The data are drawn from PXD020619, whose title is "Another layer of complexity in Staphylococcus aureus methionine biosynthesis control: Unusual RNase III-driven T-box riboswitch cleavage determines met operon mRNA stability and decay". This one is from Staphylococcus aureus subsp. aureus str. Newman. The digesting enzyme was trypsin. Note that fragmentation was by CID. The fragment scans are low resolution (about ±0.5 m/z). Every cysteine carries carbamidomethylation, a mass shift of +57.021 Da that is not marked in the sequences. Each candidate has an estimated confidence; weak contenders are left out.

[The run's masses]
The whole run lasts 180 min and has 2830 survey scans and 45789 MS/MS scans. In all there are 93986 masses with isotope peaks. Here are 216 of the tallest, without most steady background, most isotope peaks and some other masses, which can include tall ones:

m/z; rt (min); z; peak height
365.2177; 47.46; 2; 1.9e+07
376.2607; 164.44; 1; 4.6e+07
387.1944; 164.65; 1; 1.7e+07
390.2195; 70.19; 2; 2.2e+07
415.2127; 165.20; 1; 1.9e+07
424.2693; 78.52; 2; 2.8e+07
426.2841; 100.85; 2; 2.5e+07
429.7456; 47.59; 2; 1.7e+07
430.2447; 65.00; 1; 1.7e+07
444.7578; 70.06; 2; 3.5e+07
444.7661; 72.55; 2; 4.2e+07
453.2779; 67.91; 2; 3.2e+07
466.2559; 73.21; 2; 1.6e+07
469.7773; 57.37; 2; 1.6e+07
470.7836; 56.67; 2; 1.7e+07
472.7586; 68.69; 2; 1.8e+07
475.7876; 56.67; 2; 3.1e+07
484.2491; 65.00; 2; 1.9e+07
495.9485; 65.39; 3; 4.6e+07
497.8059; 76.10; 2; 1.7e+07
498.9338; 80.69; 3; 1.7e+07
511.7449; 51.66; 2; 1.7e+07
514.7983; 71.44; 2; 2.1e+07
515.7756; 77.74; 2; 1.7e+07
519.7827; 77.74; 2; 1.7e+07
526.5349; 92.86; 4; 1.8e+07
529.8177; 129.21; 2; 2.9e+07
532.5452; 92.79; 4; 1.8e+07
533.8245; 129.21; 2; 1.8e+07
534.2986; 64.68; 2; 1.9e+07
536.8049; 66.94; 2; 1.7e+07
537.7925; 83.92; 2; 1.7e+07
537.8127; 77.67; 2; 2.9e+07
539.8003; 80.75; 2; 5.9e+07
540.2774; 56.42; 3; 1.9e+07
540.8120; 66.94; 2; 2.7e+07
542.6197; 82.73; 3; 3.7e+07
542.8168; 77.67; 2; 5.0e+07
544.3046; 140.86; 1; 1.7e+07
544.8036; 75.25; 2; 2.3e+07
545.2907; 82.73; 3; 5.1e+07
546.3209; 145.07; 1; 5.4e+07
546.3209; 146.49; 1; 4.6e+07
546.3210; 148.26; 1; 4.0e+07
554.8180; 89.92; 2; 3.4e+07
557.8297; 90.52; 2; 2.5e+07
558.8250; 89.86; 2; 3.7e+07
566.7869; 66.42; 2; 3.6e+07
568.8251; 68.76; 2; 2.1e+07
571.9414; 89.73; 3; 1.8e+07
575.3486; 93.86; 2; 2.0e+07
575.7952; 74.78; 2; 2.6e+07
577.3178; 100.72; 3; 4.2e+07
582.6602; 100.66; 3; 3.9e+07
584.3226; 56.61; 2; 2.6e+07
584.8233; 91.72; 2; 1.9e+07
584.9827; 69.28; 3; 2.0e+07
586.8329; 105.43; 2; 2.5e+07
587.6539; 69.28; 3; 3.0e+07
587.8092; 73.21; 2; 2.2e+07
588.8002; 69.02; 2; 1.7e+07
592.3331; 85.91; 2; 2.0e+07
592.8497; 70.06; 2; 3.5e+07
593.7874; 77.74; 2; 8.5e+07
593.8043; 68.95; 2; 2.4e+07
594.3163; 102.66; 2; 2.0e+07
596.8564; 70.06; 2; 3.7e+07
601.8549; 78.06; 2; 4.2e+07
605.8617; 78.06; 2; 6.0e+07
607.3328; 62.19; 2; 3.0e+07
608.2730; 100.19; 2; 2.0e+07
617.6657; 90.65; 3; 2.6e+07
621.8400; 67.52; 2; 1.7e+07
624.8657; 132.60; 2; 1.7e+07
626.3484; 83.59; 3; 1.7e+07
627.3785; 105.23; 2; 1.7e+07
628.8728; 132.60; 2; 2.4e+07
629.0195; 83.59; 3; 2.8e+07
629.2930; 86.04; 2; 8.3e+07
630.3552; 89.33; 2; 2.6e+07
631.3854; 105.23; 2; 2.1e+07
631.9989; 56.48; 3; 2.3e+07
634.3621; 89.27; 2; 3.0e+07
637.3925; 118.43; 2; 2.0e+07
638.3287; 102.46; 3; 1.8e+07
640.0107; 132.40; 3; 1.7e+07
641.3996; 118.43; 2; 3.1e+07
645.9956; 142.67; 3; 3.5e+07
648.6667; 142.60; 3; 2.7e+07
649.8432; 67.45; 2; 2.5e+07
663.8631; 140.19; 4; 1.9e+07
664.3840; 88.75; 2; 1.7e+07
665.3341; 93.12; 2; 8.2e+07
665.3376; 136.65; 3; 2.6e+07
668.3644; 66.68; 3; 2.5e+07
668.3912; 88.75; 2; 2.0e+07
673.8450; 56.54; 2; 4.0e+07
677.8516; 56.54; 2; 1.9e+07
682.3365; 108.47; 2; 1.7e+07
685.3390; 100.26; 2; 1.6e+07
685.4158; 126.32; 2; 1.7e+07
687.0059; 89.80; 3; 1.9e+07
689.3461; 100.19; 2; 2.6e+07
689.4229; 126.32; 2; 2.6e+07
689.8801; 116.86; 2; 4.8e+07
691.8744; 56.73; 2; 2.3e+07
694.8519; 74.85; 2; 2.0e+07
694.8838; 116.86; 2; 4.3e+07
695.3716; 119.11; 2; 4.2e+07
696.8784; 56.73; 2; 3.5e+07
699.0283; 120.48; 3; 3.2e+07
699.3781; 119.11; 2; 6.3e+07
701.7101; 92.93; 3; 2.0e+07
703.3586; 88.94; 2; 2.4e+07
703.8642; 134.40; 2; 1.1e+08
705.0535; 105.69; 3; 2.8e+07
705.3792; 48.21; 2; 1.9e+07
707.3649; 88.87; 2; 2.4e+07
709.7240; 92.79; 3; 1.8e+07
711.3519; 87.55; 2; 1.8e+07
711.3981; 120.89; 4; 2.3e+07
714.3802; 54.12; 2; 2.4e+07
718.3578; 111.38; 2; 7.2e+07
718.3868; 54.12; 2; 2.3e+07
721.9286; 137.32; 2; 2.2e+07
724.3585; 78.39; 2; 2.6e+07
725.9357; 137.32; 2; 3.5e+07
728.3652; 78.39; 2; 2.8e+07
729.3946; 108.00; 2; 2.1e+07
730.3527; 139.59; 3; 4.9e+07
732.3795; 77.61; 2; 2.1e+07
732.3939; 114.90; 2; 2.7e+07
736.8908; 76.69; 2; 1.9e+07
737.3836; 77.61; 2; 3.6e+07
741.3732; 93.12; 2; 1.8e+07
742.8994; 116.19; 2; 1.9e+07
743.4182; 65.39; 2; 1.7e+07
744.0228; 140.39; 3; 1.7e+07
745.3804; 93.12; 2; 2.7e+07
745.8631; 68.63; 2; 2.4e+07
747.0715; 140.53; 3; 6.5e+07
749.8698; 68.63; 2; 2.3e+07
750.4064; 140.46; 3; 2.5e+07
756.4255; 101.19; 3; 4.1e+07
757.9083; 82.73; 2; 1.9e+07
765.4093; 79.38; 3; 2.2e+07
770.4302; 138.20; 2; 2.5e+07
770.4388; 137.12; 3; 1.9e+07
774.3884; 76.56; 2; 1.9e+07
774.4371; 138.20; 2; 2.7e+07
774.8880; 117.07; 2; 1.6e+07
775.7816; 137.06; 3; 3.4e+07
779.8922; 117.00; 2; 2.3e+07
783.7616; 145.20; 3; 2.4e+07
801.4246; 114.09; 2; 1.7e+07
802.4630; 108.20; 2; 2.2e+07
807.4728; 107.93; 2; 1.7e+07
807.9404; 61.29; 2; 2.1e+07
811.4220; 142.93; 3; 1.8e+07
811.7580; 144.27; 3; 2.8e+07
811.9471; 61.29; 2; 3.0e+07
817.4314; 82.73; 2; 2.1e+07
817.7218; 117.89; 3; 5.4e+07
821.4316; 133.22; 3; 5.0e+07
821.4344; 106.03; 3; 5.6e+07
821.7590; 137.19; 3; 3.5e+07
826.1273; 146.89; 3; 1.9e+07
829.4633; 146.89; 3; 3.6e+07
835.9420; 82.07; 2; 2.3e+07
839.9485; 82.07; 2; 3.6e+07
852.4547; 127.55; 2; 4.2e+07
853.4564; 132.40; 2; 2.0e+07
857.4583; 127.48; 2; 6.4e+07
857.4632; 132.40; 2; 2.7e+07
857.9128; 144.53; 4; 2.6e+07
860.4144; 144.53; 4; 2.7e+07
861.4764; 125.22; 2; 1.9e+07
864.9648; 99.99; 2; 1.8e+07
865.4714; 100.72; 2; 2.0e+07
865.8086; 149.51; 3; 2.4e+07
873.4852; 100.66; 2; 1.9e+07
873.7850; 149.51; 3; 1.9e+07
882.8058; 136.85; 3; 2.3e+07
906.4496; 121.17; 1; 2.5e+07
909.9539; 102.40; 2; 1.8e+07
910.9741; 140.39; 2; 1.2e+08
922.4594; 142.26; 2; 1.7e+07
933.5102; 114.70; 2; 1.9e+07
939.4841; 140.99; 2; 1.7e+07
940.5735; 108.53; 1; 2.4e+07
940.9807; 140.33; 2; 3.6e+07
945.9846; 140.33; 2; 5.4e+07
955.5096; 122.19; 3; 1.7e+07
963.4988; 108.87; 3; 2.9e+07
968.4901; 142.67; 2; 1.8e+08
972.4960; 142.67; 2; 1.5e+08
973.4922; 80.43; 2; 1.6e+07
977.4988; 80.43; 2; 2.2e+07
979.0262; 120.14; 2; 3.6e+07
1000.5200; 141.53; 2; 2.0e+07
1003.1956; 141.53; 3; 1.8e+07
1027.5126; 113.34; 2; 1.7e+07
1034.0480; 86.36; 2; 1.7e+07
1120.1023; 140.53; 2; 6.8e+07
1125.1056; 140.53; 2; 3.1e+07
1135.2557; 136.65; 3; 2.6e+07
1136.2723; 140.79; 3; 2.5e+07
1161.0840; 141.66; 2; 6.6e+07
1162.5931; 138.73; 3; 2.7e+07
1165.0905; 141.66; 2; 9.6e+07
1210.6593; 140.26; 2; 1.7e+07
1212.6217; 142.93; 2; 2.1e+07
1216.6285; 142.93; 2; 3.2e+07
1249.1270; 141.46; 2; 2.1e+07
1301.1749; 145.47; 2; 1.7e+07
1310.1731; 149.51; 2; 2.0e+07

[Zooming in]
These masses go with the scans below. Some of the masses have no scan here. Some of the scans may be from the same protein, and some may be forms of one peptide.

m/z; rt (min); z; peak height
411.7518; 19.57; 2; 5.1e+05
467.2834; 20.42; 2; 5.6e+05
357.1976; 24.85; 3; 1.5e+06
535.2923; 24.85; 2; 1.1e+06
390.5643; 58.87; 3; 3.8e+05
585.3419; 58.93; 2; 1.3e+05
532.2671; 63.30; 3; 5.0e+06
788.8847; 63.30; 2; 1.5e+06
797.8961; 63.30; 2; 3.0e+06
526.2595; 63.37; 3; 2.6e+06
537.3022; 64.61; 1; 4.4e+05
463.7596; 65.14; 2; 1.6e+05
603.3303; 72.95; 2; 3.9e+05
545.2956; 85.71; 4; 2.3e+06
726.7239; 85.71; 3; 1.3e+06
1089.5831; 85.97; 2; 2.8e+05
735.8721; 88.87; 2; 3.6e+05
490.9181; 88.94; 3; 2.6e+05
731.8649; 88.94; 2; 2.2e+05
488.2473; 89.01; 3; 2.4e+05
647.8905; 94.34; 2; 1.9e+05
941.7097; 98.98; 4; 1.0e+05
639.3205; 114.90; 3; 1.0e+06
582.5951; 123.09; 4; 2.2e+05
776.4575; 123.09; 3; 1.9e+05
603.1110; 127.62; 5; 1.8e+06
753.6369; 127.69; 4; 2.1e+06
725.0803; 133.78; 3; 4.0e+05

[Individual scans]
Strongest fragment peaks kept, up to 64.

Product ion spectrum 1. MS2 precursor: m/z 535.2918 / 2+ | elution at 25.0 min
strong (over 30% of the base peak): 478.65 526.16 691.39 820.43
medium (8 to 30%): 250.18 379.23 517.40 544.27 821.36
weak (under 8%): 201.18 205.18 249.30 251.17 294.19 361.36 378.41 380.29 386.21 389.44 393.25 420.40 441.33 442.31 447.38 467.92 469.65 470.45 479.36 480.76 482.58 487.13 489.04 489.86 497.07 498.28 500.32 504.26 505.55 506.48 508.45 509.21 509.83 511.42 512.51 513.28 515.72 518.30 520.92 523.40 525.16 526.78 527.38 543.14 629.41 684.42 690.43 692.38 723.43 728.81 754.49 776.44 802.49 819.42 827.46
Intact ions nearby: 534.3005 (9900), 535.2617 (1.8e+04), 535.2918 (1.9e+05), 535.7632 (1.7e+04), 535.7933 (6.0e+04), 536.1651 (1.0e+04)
Assignment: IK[Label:13C(6)15N(2)]EFGTSNR[Label:13C(6)15N(4)] (confidence 0.99)
Source protein: Fructose-bisphosphate aldolase (fba, P67477)
Fragment ions:
386.21	y3
544.27	y5
691.39	y6
820.43	y7
478.65	y8++
250.18	b2
379.23	b3
684.42	b6
361.36	b3-H2O
509.21	b4-NH3
526.16	parent-H2O++
380.29	b3 13C
692.38	y6 13C
821.36	y7 13C

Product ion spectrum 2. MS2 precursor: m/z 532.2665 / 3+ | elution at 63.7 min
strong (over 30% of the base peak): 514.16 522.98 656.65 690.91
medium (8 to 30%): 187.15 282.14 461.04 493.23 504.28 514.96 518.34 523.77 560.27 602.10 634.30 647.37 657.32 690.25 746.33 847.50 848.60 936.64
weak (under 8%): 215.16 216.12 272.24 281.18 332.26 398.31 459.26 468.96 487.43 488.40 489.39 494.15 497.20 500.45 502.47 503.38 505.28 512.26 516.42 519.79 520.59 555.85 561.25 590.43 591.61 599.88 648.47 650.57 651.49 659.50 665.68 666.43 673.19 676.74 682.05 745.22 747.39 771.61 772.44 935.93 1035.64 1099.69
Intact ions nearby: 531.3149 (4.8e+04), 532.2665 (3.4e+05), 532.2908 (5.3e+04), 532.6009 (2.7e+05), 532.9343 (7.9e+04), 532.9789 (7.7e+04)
Assignment: DVLNNDK[Label:13C(6)15N(2)]EVYDPR[Label:13C(6)15N(4)] (confidence 0.99)
Source protein: Fructose-bisphosphate aldolase (fba, P67477)
Fragment ions:
282.14	y2
560.27	y4
659.50	y5
520.59	y8++
634.30	y10++
690.91	y11++
461.04	y11+++
215.16	b2
936.64	b8
468.96	b8++
1035.64	b9
518.34	b9++
599.88	b10++
657.32	b11++
187.15	a2
561.25	y4 13C

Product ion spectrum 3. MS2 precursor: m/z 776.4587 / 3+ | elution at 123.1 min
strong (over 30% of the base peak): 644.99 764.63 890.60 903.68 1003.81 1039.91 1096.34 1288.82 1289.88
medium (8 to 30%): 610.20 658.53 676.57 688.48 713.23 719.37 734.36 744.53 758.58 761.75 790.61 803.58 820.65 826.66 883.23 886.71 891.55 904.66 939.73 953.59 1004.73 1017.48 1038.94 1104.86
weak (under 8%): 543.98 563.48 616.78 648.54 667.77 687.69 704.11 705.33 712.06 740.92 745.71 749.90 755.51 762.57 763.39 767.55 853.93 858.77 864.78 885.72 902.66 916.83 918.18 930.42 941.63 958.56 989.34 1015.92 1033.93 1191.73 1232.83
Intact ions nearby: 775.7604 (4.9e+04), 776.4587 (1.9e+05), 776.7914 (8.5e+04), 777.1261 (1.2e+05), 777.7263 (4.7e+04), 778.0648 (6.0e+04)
Assignment: K[Label:13C(6)15N(2)]LAELINIK[Label:13C(6)15N(2)]PSTLSDYLNLR[Label:13C(6)15N(4)] (confidence 0.99)
Source protein: Phage cI-like repressor (NWMN_1921, A0A0H3KDZ7)
Fragment ions:
688.48	y5
803.58	y6
890.60	y7
1003.81	y8
1104.86	y9
1191.73	y10
1288.82	y11
644.99	y11++
713.23	y12++
826.66	y14++
883.23	y15++
939.73	y16++
1096.34	y19++
563.48	b5
676.57	b6
790.61	b7
903.68	b8
820.65	b15++
1015.92	b18++
658.53	b6-H2O
885.72	b8-H2O
886.71	b8-NH3
648.54	a6
1039.91	y18++ or b9
891.55	y7 13C
904.66	b8 13C
1004.73	y8 13C
1289.88	y11 13C

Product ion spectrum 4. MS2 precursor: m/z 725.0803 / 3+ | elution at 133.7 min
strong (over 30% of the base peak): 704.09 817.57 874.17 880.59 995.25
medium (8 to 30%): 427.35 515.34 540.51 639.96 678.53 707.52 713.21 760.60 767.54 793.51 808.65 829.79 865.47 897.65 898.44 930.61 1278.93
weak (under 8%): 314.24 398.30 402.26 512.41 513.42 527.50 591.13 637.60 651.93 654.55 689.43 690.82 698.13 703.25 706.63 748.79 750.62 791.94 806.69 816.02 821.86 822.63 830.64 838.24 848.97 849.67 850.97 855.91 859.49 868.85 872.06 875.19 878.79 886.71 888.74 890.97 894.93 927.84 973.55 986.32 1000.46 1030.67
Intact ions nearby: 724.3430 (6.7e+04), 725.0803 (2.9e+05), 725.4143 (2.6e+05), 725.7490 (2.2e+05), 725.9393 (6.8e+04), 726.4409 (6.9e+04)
Assignment: LAELINIKPSTLSDYLNLR (confidence 0.99)
Source protein: Phage cI-like repressor (NWMN_1921, A0A0H3KDZ7)
Fragment ions:
515.34	y4
678.53	y5
793.51	y6
880.59	y7
1278.93	y11
639.96	y11++
704.09	y12++
760.60	y13++
817.57	y14++
874.17	y15++
930.61	y16++
995.25	y17++
1030.67	y18++
314.24	b3
427.35	b4
540.51	b5
654.55	b6
767.54	b7
591.13	b11++
748.79	b14++
886.71	b16++
808.65	y14-H2O++
750.62	b7-NH3

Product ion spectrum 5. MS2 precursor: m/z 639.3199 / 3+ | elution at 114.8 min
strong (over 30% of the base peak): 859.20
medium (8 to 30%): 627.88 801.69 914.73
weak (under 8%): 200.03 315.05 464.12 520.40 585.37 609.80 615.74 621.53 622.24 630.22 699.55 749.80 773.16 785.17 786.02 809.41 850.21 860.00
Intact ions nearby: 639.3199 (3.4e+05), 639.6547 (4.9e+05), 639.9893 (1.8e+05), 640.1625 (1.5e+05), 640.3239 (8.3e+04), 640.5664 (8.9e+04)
Assignment: AQDGFLDQDKYDIIFK (confidence 0.90)
Source protein: Amidohydrolase family protein (NWMN_2479, A0A0H3KJ04)
Fragment ions:
699.55	y11++
773.16	y12++
801.69	y13++
859.20	y14++
615.74	y15+++
200.03	b2
315.05	b3
914.73	y15-NH3++

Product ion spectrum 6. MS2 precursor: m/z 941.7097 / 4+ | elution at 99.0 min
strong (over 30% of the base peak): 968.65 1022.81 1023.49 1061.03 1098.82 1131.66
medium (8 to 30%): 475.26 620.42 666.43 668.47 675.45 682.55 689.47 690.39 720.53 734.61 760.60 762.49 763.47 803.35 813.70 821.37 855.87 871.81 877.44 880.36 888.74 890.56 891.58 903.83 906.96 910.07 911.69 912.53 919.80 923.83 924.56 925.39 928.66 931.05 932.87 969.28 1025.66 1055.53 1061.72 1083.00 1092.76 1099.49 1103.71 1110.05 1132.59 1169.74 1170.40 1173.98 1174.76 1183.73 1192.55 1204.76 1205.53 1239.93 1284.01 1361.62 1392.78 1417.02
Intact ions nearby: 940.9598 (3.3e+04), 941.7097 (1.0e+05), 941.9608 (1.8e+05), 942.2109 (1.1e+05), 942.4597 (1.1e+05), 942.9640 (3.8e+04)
Assignment: QENVLNYANEQLEEQNSK[Label:13C(6)15N(2)]GDNVVDINSYK[Label:13C(6)15N(2)]QEK[Label:13C(6)15N(2)] (confidence 0.75)
Source protein: Phage cI-like repressor (NWMN_1921, A0A0H3KDZ7), if the peptide is right
Fragment ions:
912.53	y7
1025.66	y8
620.42	y10++
924.56	y16++
1110.05	y19++
1174.76	y20++
821.37	y21+++
1417.02	y24++
968.65	y25+++
1022.81	y26+++
1061.03	y27+++
1131.66	y29+++
1098.82	y28+++ or b19++

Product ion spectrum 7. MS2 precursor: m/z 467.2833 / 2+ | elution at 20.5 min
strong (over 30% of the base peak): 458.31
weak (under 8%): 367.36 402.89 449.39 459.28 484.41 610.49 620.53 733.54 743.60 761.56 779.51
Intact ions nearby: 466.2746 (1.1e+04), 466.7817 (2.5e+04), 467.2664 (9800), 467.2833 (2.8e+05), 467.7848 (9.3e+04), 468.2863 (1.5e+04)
Assignment: EAIK[Label:13C(6)15N(2)]ETVK[Label:13C(6)15N(2)] (confidence 0.95)
Source protein: Fructose-bisphosphate aldolase (fba, P67477)
Fragment ions:
484.41	y4
620.53	y5
733.54	y6
402.89	y7++
779.51	b7
458.31	parent-H2O++

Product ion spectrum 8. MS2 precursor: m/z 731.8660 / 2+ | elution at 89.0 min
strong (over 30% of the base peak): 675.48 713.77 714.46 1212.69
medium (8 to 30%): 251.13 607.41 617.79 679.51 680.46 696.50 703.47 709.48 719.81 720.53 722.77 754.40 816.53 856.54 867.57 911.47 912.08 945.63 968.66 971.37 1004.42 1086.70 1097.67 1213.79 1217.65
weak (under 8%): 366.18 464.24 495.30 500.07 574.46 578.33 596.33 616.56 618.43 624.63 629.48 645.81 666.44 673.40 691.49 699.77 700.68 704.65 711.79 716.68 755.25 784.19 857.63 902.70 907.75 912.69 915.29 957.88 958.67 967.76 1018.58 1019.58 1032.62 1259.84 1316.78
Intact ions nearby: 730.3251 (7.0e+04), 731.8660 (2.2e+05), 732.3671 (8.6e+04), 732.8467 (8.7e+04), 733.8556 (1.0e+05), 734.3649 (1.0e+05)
Assignment: LHDETLFTEMVK (confidence 0.99)
Source protein: Phage cI-like repressor (NWMN_1921, A0A0H3KDZ7)
Fragment ions:
607.41	y5
754.40	y6
867.57	y7
968.66	y8
1097.67	y9
1212.69	y10
675.48	y11++
251.13	b2
366.18	b3
495.30	b4
596.33	b5
709.48	b6
856.54	b7
1086.70	b9
1217.65	b10
1316.78	b11
666.44	y11-H2O++
578.33	b5-H2O
691.49	b6-H2O
722.77	parent-H2O++
755.25	y6 13C
857.63	b7 13C
1213.79	y10 13C

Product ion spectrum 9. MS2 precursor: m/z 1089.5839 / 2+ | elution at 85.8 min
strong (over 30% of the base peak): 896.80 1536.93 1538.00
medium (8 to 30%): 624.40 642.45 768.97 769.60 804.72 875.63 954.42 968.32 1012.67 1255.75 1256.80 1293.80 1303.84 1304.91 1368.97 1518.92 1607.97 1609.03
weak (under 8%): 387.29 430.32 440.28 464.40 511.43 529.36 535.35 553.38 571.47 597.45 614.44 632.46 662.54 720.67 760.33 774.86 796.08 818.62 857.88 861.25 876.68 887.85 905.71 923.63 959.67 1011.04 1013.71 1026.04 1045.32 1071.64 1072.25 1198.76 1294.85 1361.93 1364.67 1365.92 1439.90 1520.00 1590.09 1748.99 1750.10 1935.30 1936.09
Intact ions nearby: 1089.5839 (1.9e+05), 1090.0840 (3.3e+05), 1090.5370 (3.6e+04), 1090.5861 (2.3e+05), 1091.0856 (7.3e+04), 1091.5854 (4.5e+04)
Assignment: TGIDALAPALGSVHGPYKGEPK (confidence 0.99)
Source protein: Fructose-bisphosphate aldolase (fba, P67477)
Fragment ions:
818.62	y7
875.63	y8
1012.67	y9
1198.76	y11
1255.75	y12
1368.97	y13
1536.93	y15
768.97	y15++
1607.97	y16
804.72	y16++
861.25	y17++
896.80	y18++
954.42	y19++
387.29	b4
571.47	b6
642.45	b7
923.63	b10
1303.84	b14
1748.99	b18
968.32	b20++
1518.92	y15-H2O
1590.09	y16-H2O
440.28	b5-H2O
553.38	b6-H2O
624.40	b7-H2O
905.71	b10-H2O
614.44	a7
876.68	y8 13C
1013.71	y9 13C
1256.80	y12 13C
1304.91	b14 13C
1538.00	y15 13C
1609.03	y16 13C
1750.10	b18 13C

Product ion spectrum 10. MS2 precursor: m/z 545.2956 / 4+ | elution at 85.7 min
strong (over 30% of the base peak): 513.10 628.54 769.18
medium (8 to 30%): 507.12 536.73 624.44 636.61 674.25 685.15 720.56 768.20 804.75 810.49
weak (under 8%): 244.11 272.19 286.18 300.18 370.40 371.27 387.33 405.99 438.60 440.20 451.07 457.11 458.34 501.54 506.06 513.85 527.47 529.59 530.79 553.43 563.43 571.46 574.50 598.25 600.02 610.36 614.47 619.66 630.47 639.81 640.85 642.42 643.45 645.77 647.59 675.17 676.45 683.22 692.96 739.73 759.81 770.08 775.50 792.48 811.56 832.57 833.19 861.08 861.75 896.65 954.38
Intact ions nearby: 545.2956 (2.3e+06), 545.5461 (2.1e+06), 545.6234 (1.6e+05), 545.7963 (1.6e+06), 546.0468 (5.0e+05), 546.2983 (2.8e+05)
Same neutral mass as scan 9, in a different charge state and at about the same time. The peaks in common include scan 9's b6, b7, y15++, y16++, y17++ and y18++.
Assignment: TGIDALAPALGSVHGPYKGEPK (confidence 0.99)
Source protein: Fructose-bisphosphate aldolase (fba, P67477)
Fragment ions:
600.02	y11++
628.54	y12++
685.15	y13++
769.18	y15++
513.10	y15+++
804.75	y16++
536.73	y16+++
861.08	y17++
896.65	y18++
636.61	y19+++
674.25	y20+++
458.34	b5
571.46	b6
642.42	b7
810.49	b9
553.43	b6-H2O
624.44	b7-H2O
507.12	y9++ or y15-H2O+++
720.56	y14++ or b16-H2O++
643.45	b7 13C
811.56	b9 13C

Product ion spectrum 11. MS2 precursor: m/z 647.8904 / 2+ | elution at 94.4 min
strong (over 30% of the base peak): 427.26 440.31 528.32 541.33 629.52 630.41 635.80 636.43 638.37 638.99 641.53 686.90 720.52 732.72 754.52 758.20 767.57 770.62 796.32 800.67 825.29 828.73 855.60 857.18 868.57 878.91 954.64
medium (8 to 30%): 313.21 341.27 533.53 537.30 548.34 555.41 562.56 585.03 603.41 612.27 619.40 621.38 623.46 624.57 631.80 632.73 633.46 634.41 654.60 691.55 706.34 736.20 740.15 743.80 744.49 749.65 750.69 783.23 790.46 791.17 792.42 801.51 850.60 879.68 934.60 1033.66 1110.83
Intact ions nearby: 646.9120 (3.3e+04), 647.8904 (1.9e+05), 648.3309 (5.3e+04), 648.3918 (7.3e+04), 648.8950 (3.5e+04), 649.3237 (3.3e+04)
Assignment: AVAVVTLITNGAR[Label:13C(6)15N(4)] (confidence 0.99)
Source protein: Uncharacterized protein (NWMN_0430, A0A0H3K727)
Fragment ions:
313.21	y3
427.26	y4
528.32	y5
641.53	y6
754.52	y7
855.60	y8
954.64	y9
341.27	b4
440.31	b5
541.33	b6
654.60	b7
767.57	b8
868.57	b9
1110.83	b12
623.46	y6-H2O
636.43	b7-H2O
749.65	b8-H2O
850.60	b9-H2O
638.99	parent-H2O++

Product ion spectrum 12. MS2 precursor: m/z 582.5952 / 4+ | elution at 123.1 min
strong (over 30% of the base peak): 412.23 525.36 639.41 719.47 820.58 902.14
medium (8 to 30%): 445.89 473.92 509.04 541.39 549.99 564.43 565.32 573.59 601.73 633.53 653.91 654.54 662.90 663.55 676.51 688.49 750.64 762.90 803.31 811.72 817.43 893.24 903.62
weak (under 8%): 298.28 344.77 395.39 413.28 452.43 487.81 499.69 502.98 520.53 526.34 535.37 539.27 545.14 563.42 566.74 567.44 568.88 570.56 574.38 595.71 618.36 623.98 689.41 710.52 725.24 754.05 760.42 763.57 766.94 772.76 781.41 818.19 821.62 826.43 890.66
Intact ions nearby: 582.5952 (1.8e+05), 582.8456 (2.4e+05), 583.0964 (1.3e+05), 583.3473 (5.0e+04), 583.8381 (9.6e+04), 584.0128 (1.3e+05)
The same neutral mass as scan 3, in a different charge state and at about the same time. Recurring here: scan 3's b5, b6, b8, b15++, y5 and y6.
Assignment: K[Label:13C(6)15N(2)]LAELINIK[Label:13C(6)15N(2)]PSTLSDYLNLR[Label:13C(6)15N(4)] (confidence 0.99)
Source protein: Phage cI-like repressor (NWMN_1921, A0A0H3KDZ7)
Fragment ions:
298.28	y2
412.23	y3
525.36	y4
688.49	y5
803.31	y6
445.89	y7++
563.42	b5
676.51	b6
903.62	b8
568.88	b10++
662.90	b12++
719.47	b13++
762.90	b14++
509.04	b14+++
820.58	b15++
902.14	b16++
601.73	b16+++
639.41	b17+++
653.91	b12-H2O++
811.72	b15-H2O++
893.24	b16-H2O++
413.28	y3 13C
526.34	y4 13C
689.41	y5 13C

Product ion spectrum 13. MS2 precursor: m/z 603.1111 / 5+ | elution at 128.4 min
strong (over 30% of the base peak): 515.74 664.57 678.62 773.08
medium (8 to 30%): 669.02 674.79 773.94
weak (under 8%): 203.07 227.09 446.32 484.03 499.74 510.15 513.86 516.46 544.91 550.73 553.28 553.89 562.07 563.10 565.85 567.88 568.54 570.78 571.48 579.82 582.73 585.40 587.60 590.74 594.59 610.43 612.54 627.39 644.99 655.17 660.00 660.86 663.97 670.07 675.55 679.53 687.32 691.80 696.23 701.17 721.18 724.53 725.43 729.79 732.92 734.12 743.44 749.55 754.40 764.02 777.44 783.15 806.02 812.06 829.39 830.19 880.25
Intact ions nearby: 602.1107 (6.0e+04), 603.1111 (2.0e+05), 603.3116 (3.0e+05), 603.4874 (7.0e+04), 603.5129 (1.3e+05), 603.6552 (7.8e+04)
Assignment: MVEGLMHDLNITIPVAIHLDHGSSFEK[Label:13C(6)15N(2)] (confidence 0.90)
Source protein: Fructose-bisphosphate aldolase (fba, P67477)
Fragment ions:
674.79	y12++
724.53	y13++
773.08	y14++
515.74	y14+++
669.02	b12-H2O++

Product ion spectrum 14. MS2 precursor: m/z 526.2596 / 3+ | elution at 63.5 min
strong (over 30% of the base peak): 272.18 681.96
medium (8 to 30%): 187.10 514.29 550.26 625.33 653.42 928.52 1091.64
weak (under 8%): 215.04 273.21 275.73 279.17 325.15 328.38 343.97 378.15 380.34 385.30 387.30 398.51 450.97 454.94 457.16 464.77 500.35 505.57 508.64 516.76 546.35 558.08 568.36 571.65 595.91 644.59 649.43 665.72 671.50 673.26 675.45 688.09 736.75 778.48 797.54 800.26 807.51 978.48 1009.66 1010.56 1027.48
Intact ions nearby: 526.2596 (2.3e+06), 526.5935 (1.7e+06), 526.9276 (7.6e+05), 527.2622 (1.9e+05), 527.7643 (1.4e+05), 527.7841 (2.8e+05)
Relative to scan 2, the neutral mass is about 18.02 Da lighter. Recurring here: that scan's b2. Shifted by that mass, divided by the ion's charge: scan 2's y10++ to 625.33, y11++ to 681.96, y11+++ to 454.94.
Assignment: DVLNNDKEVYDPR (confidence 0.99)
Source protein: Fructose-bisphosphate aldolase (fba, P67477)
Fragment ions:
272.18	y2
550.26	y4
275.73	y4++
625.33	y10++
681.96	y11++
454.94	y11+++
215.04	b2
928.52	b8
464.77	b8++
1027.48	b9
514.29	b9++
595.91	b10++
653.42	b11++
187.10	a2

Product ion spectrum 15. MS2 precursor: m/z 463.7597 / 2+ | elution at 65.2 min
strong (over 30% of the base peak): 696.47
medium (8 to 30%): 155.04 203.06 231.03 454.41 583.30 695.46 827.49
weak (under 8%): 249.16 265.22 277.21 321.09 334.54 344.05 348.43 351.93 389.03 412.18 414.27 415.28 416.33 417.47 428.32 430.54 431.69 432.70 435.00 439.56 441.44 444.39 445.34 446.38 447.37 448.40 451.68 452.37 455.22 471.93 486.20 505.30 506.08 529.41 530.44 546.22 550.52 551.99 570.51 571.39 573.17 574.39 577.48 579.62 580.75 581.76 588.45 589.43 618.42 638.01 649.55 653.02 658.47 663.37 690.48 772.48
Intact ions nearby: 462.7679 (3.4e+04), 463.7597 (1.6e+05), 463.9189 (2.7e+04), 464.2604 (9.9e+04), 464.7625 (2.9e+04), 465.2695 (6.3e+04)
Assignment: VMLEGLEK[Label:13C(6)15N(2)] (confidence 0.99)
Source protein: Amidohydrolase family protein (NWMN_2479, A0A0H3KJ04)
Fragment ions:
155.04	y1
454.41	y4
583.30	y5
696.47	y6
827.49	y7
231.03	b2
344.05	b3
203.06	a2

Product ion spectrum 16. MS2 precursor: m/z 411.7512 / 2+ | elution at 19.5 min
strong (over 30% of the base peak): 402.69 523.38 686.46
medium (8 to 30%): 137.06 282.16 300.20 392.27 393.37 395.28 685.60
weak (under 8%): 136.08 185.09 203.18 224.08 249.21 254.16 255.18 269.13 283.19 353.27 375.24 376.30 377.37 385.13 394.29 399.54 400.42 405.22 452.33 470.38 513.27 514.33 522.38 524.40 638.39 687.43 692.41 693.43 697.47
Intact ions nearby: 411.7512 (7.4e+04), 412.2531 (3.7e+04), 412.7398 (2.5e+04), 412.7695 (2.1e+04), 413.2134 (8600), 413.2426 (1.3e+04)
Assignment: K[Label:13C(6)15N(2)]YLGPAR[Label:13C(6)15N(4)] (confidence 0.98)
Source protein: Fructose-bisphosphate aldolase (fba, P67477)
Fragment ions:
185.09	y1
353.27	y3
523.38	y5
686.46	y6
300.20	b2
392.27	y4-H2O
282.16	b2-H2O
395.28	b3-H2O
402.69	parent-H2O++
136.08	imm Y
524.40	y5 13C
687.43	y6 13C

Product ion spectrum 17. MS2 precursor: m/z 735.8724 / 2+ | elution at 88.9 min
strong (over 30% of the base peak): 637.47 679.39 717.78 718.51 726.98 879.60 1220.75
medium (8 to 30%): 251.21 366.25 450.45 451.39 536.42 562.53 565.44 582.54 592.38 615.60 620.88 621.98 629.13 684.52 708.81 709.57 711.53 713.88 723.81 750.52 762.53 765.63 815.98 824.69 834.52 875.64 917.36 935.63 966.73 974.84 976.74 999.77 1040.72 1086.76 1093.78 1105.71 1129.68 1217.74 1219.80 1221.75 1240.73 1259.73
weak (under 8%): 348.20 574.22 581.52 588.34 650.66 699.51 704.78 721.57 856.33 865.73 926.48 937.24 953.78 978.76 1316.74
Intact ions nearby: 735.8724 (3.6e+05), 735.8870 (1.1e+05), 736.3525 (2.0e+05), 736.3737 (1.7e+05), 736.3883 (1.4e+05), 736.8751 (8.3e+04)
Against scan 8, this peptide measures about 8.01 Da heavier. Recurring here: scan 8's b2, b3, b6, b9, b10 and b11. Shifted by that mass: scan 8's y5 to 615.60, y6 to 762.53, y7 to 875.64, y8 to 976.74, y9 to 1105.71.
Assignment: LHDETLFTEMVK[Label:13C(6)15N(2)] (confidence 0.99)
Source protein: Phage cI-like repressor (NWMN_1921, A0A0H3KDZ7)
Fragment ions:
615.60	y5
762.53	y6
875.64	y7
976.74	y8
1105.71	y9
1220.75	y10
679.39	y11++
251.21	b2
366.25	b3
709.57	b6
1086.76	b9
1217.74	b10
1316.74	b11
348.20	b3-H2O
726.98	parent-H2O++
1221.75	y10 13C

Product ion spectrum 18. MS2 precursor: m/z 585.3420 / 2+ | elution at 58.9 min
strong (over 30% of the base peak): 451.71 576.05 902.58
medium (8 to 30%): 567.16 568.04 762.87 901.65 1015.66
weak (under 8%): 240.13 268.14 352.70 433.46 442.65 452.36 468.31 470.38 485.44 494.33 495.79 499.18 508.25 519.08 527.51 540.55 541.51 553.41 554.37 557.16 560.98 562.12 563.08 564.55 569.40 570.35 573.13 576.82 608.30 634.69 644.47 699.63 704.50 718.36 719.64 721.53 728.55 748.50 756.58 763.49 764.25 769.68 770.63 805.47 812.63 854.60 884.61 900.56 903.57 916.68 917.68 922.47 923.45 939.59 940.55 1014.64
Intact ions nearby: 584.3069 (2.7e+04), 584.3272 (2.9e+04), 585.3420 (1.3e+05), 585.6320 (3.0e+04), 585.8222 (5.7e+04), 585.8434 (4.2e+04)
Assignment: GPIPTHDLALK[Label:13C(6)15N(2)] (confidence 0.99)
Source protein: Phage cI-like repressor (NWMN_1921, A0A0H3KDZ7)
Fragment ions:
452.36	y4
567.16	y5
704.50	y6
805.47	y7
902.58	y8
718.36	b7
240.13	a3
451.71	y8++ or b9++
1015.66	y9 or b10
576.05	parent-H2O++
903.57	y8 13C

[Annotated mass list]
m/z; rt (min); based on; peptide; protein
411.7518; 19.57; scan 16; K[Label:13C(6)15N(2)]YLGPAR[Label:13C(6)15N(4)]; fba
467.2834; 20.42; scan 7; EAIK[Label:13C(6)15N(2)]ETVK[Label:13C(6)15N(2)]; fba
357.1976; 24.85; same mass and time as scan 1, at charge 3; IK[Label:13C(6)15N(2)]EFGTSNR[Label:13C(6)15N(4)]; fba
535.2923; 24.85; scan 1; IK[Label:13C(6)15N(2)]EFGTSNR[Label:13C(6)15N(4)]; fba
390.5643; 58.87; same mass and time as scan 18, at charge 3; GPIPTHDLALK[Label:13C(6)15N(2)]; Phage cI-like repressor (A0A0H3KDZ7)
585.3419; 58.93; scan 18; GPIPTHDLALK[Label:13C(6)15N(2)]; Phage cI-like repressor (A0A0H3KDZ7)
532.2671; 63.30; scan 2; DVLNNDK[Label:13C(6)15N(2)]EVYDPR[Label:13C(6)15N(4)]; fba
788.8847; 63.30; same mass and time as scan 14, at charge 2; DVLNNDKEVYDPR; fba
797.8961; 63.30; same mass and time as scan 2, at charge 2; DVLNNDK[Label:13C(6)15N(2)]EVYDPR[Label:13C(6)15N(4)]; fba
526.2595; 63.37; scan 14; DVLNNDKEVYDPR; fba
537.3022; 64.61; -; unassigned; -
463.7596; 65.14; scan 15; VMLEGLEK[Label:13C(6)15N(2)]; Amidohydrolase family protein (A0A0H3KJ04)
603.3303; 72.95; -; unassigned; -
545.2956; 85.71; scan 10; TGIDALAPALGSVHGPYKGEPK; fba
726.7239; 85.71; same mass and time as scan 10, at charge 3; TGIDALAPALGSVHGPYKGEPK; fba
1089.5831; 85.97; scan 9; TGIDALAPALGSVHGPYKGEPK; fba
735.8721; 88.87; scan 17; LHDETLFTEMVK[Label:13C(6)15N(2)]; Phage cI-like repressor (A0A0H3KDZ7)
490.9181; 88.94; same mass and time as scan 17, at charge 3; LHDETLFTEMVK[Label:13C(6)15N(2)]; Phage cI-like repressor (A0A0H3KDZ7)
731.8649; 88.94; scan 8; LHDETLFTEMVK; Phage cI-like repressor (A0A0H3KDZ7)
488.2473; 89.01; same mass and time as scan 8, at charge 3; LHDETLFTEMVK; Phage cI-like repressor (A0A0H3KDZ7)
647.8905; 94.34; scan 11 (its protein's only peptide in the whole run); AVAVVTLITNGAR[Label:13C(6)15N(4)]; Uncharacterized protein (A0A0H3K727) (rests on one peptide)
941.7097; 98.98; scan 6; QENVLNYANEQLEEQNSK[Label:13C(6)15N(2)]GDNVVDINSYK[Label:13C(6)15N(2)]QEK[Label:13C(6)15N(2)] (uncertain); Phage cI-like repressor (A0A0H3KDZ7), if the peptide is right
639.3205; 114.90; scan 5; AQDGFLDQDKYDIIFK; Amidohydrolase family protein (A0A0H3KJ04)
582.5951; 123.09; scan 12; K[Label:13C(6)15N(2)]LAELINIK[Label:13C(6)15N(2)]PSTLSDYLNLR[Label:13C(6)15N(4)]; Phage cI-like repressor (A0A0H3KDZ7)
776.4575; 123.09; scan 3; K[Label:13C(6)15N(2)]LAELINIK[Label:13C(6)15N(2)]PSTLSDYLNLR[Label:13C(6)15N(4)]; Phage cI-like repressor (A0A0H3KDZ7)
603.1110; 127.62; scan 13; MVEGLMHDLNITIPVAIHLDHGSSFEK[Label:13C(6)15N(2)]; fba
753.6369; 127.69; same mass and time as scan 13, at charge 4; MVEGLMHDLNITIPVAIHLDHGSSFEK[Label:13C(6)15N(2)]; fba
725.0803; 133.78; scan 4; LAELINIKPSTLSDYLNLR; Phage cI-like repressor (A0A0H3KDZ7)

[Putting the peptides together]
- Scans 1, 2, 7, 9, 10, 13, 14 and 16: 6 peptides of Fructose-bisphosphate aldolase (fba, P67477). These scans cover residues 66-92, 168-189, 246-273 and 276-284 of its 286 residues.
- Scans 3, 4, 8, 12, 17 and 18: 4 peptides of Phage cI-like repressor (NWMN_1921, A0A0H3KDZ7). These scans cover residues 26-45 and 137-159 of its 237 residues. Scan 6 may belong here too.
- Scans 5 and 15: 2 peptides of Amidohydrolase family protein (NWMN_2479, A0A0H3KJ04). These scans cover residues 34-41 and 144-159 of its 336 residues.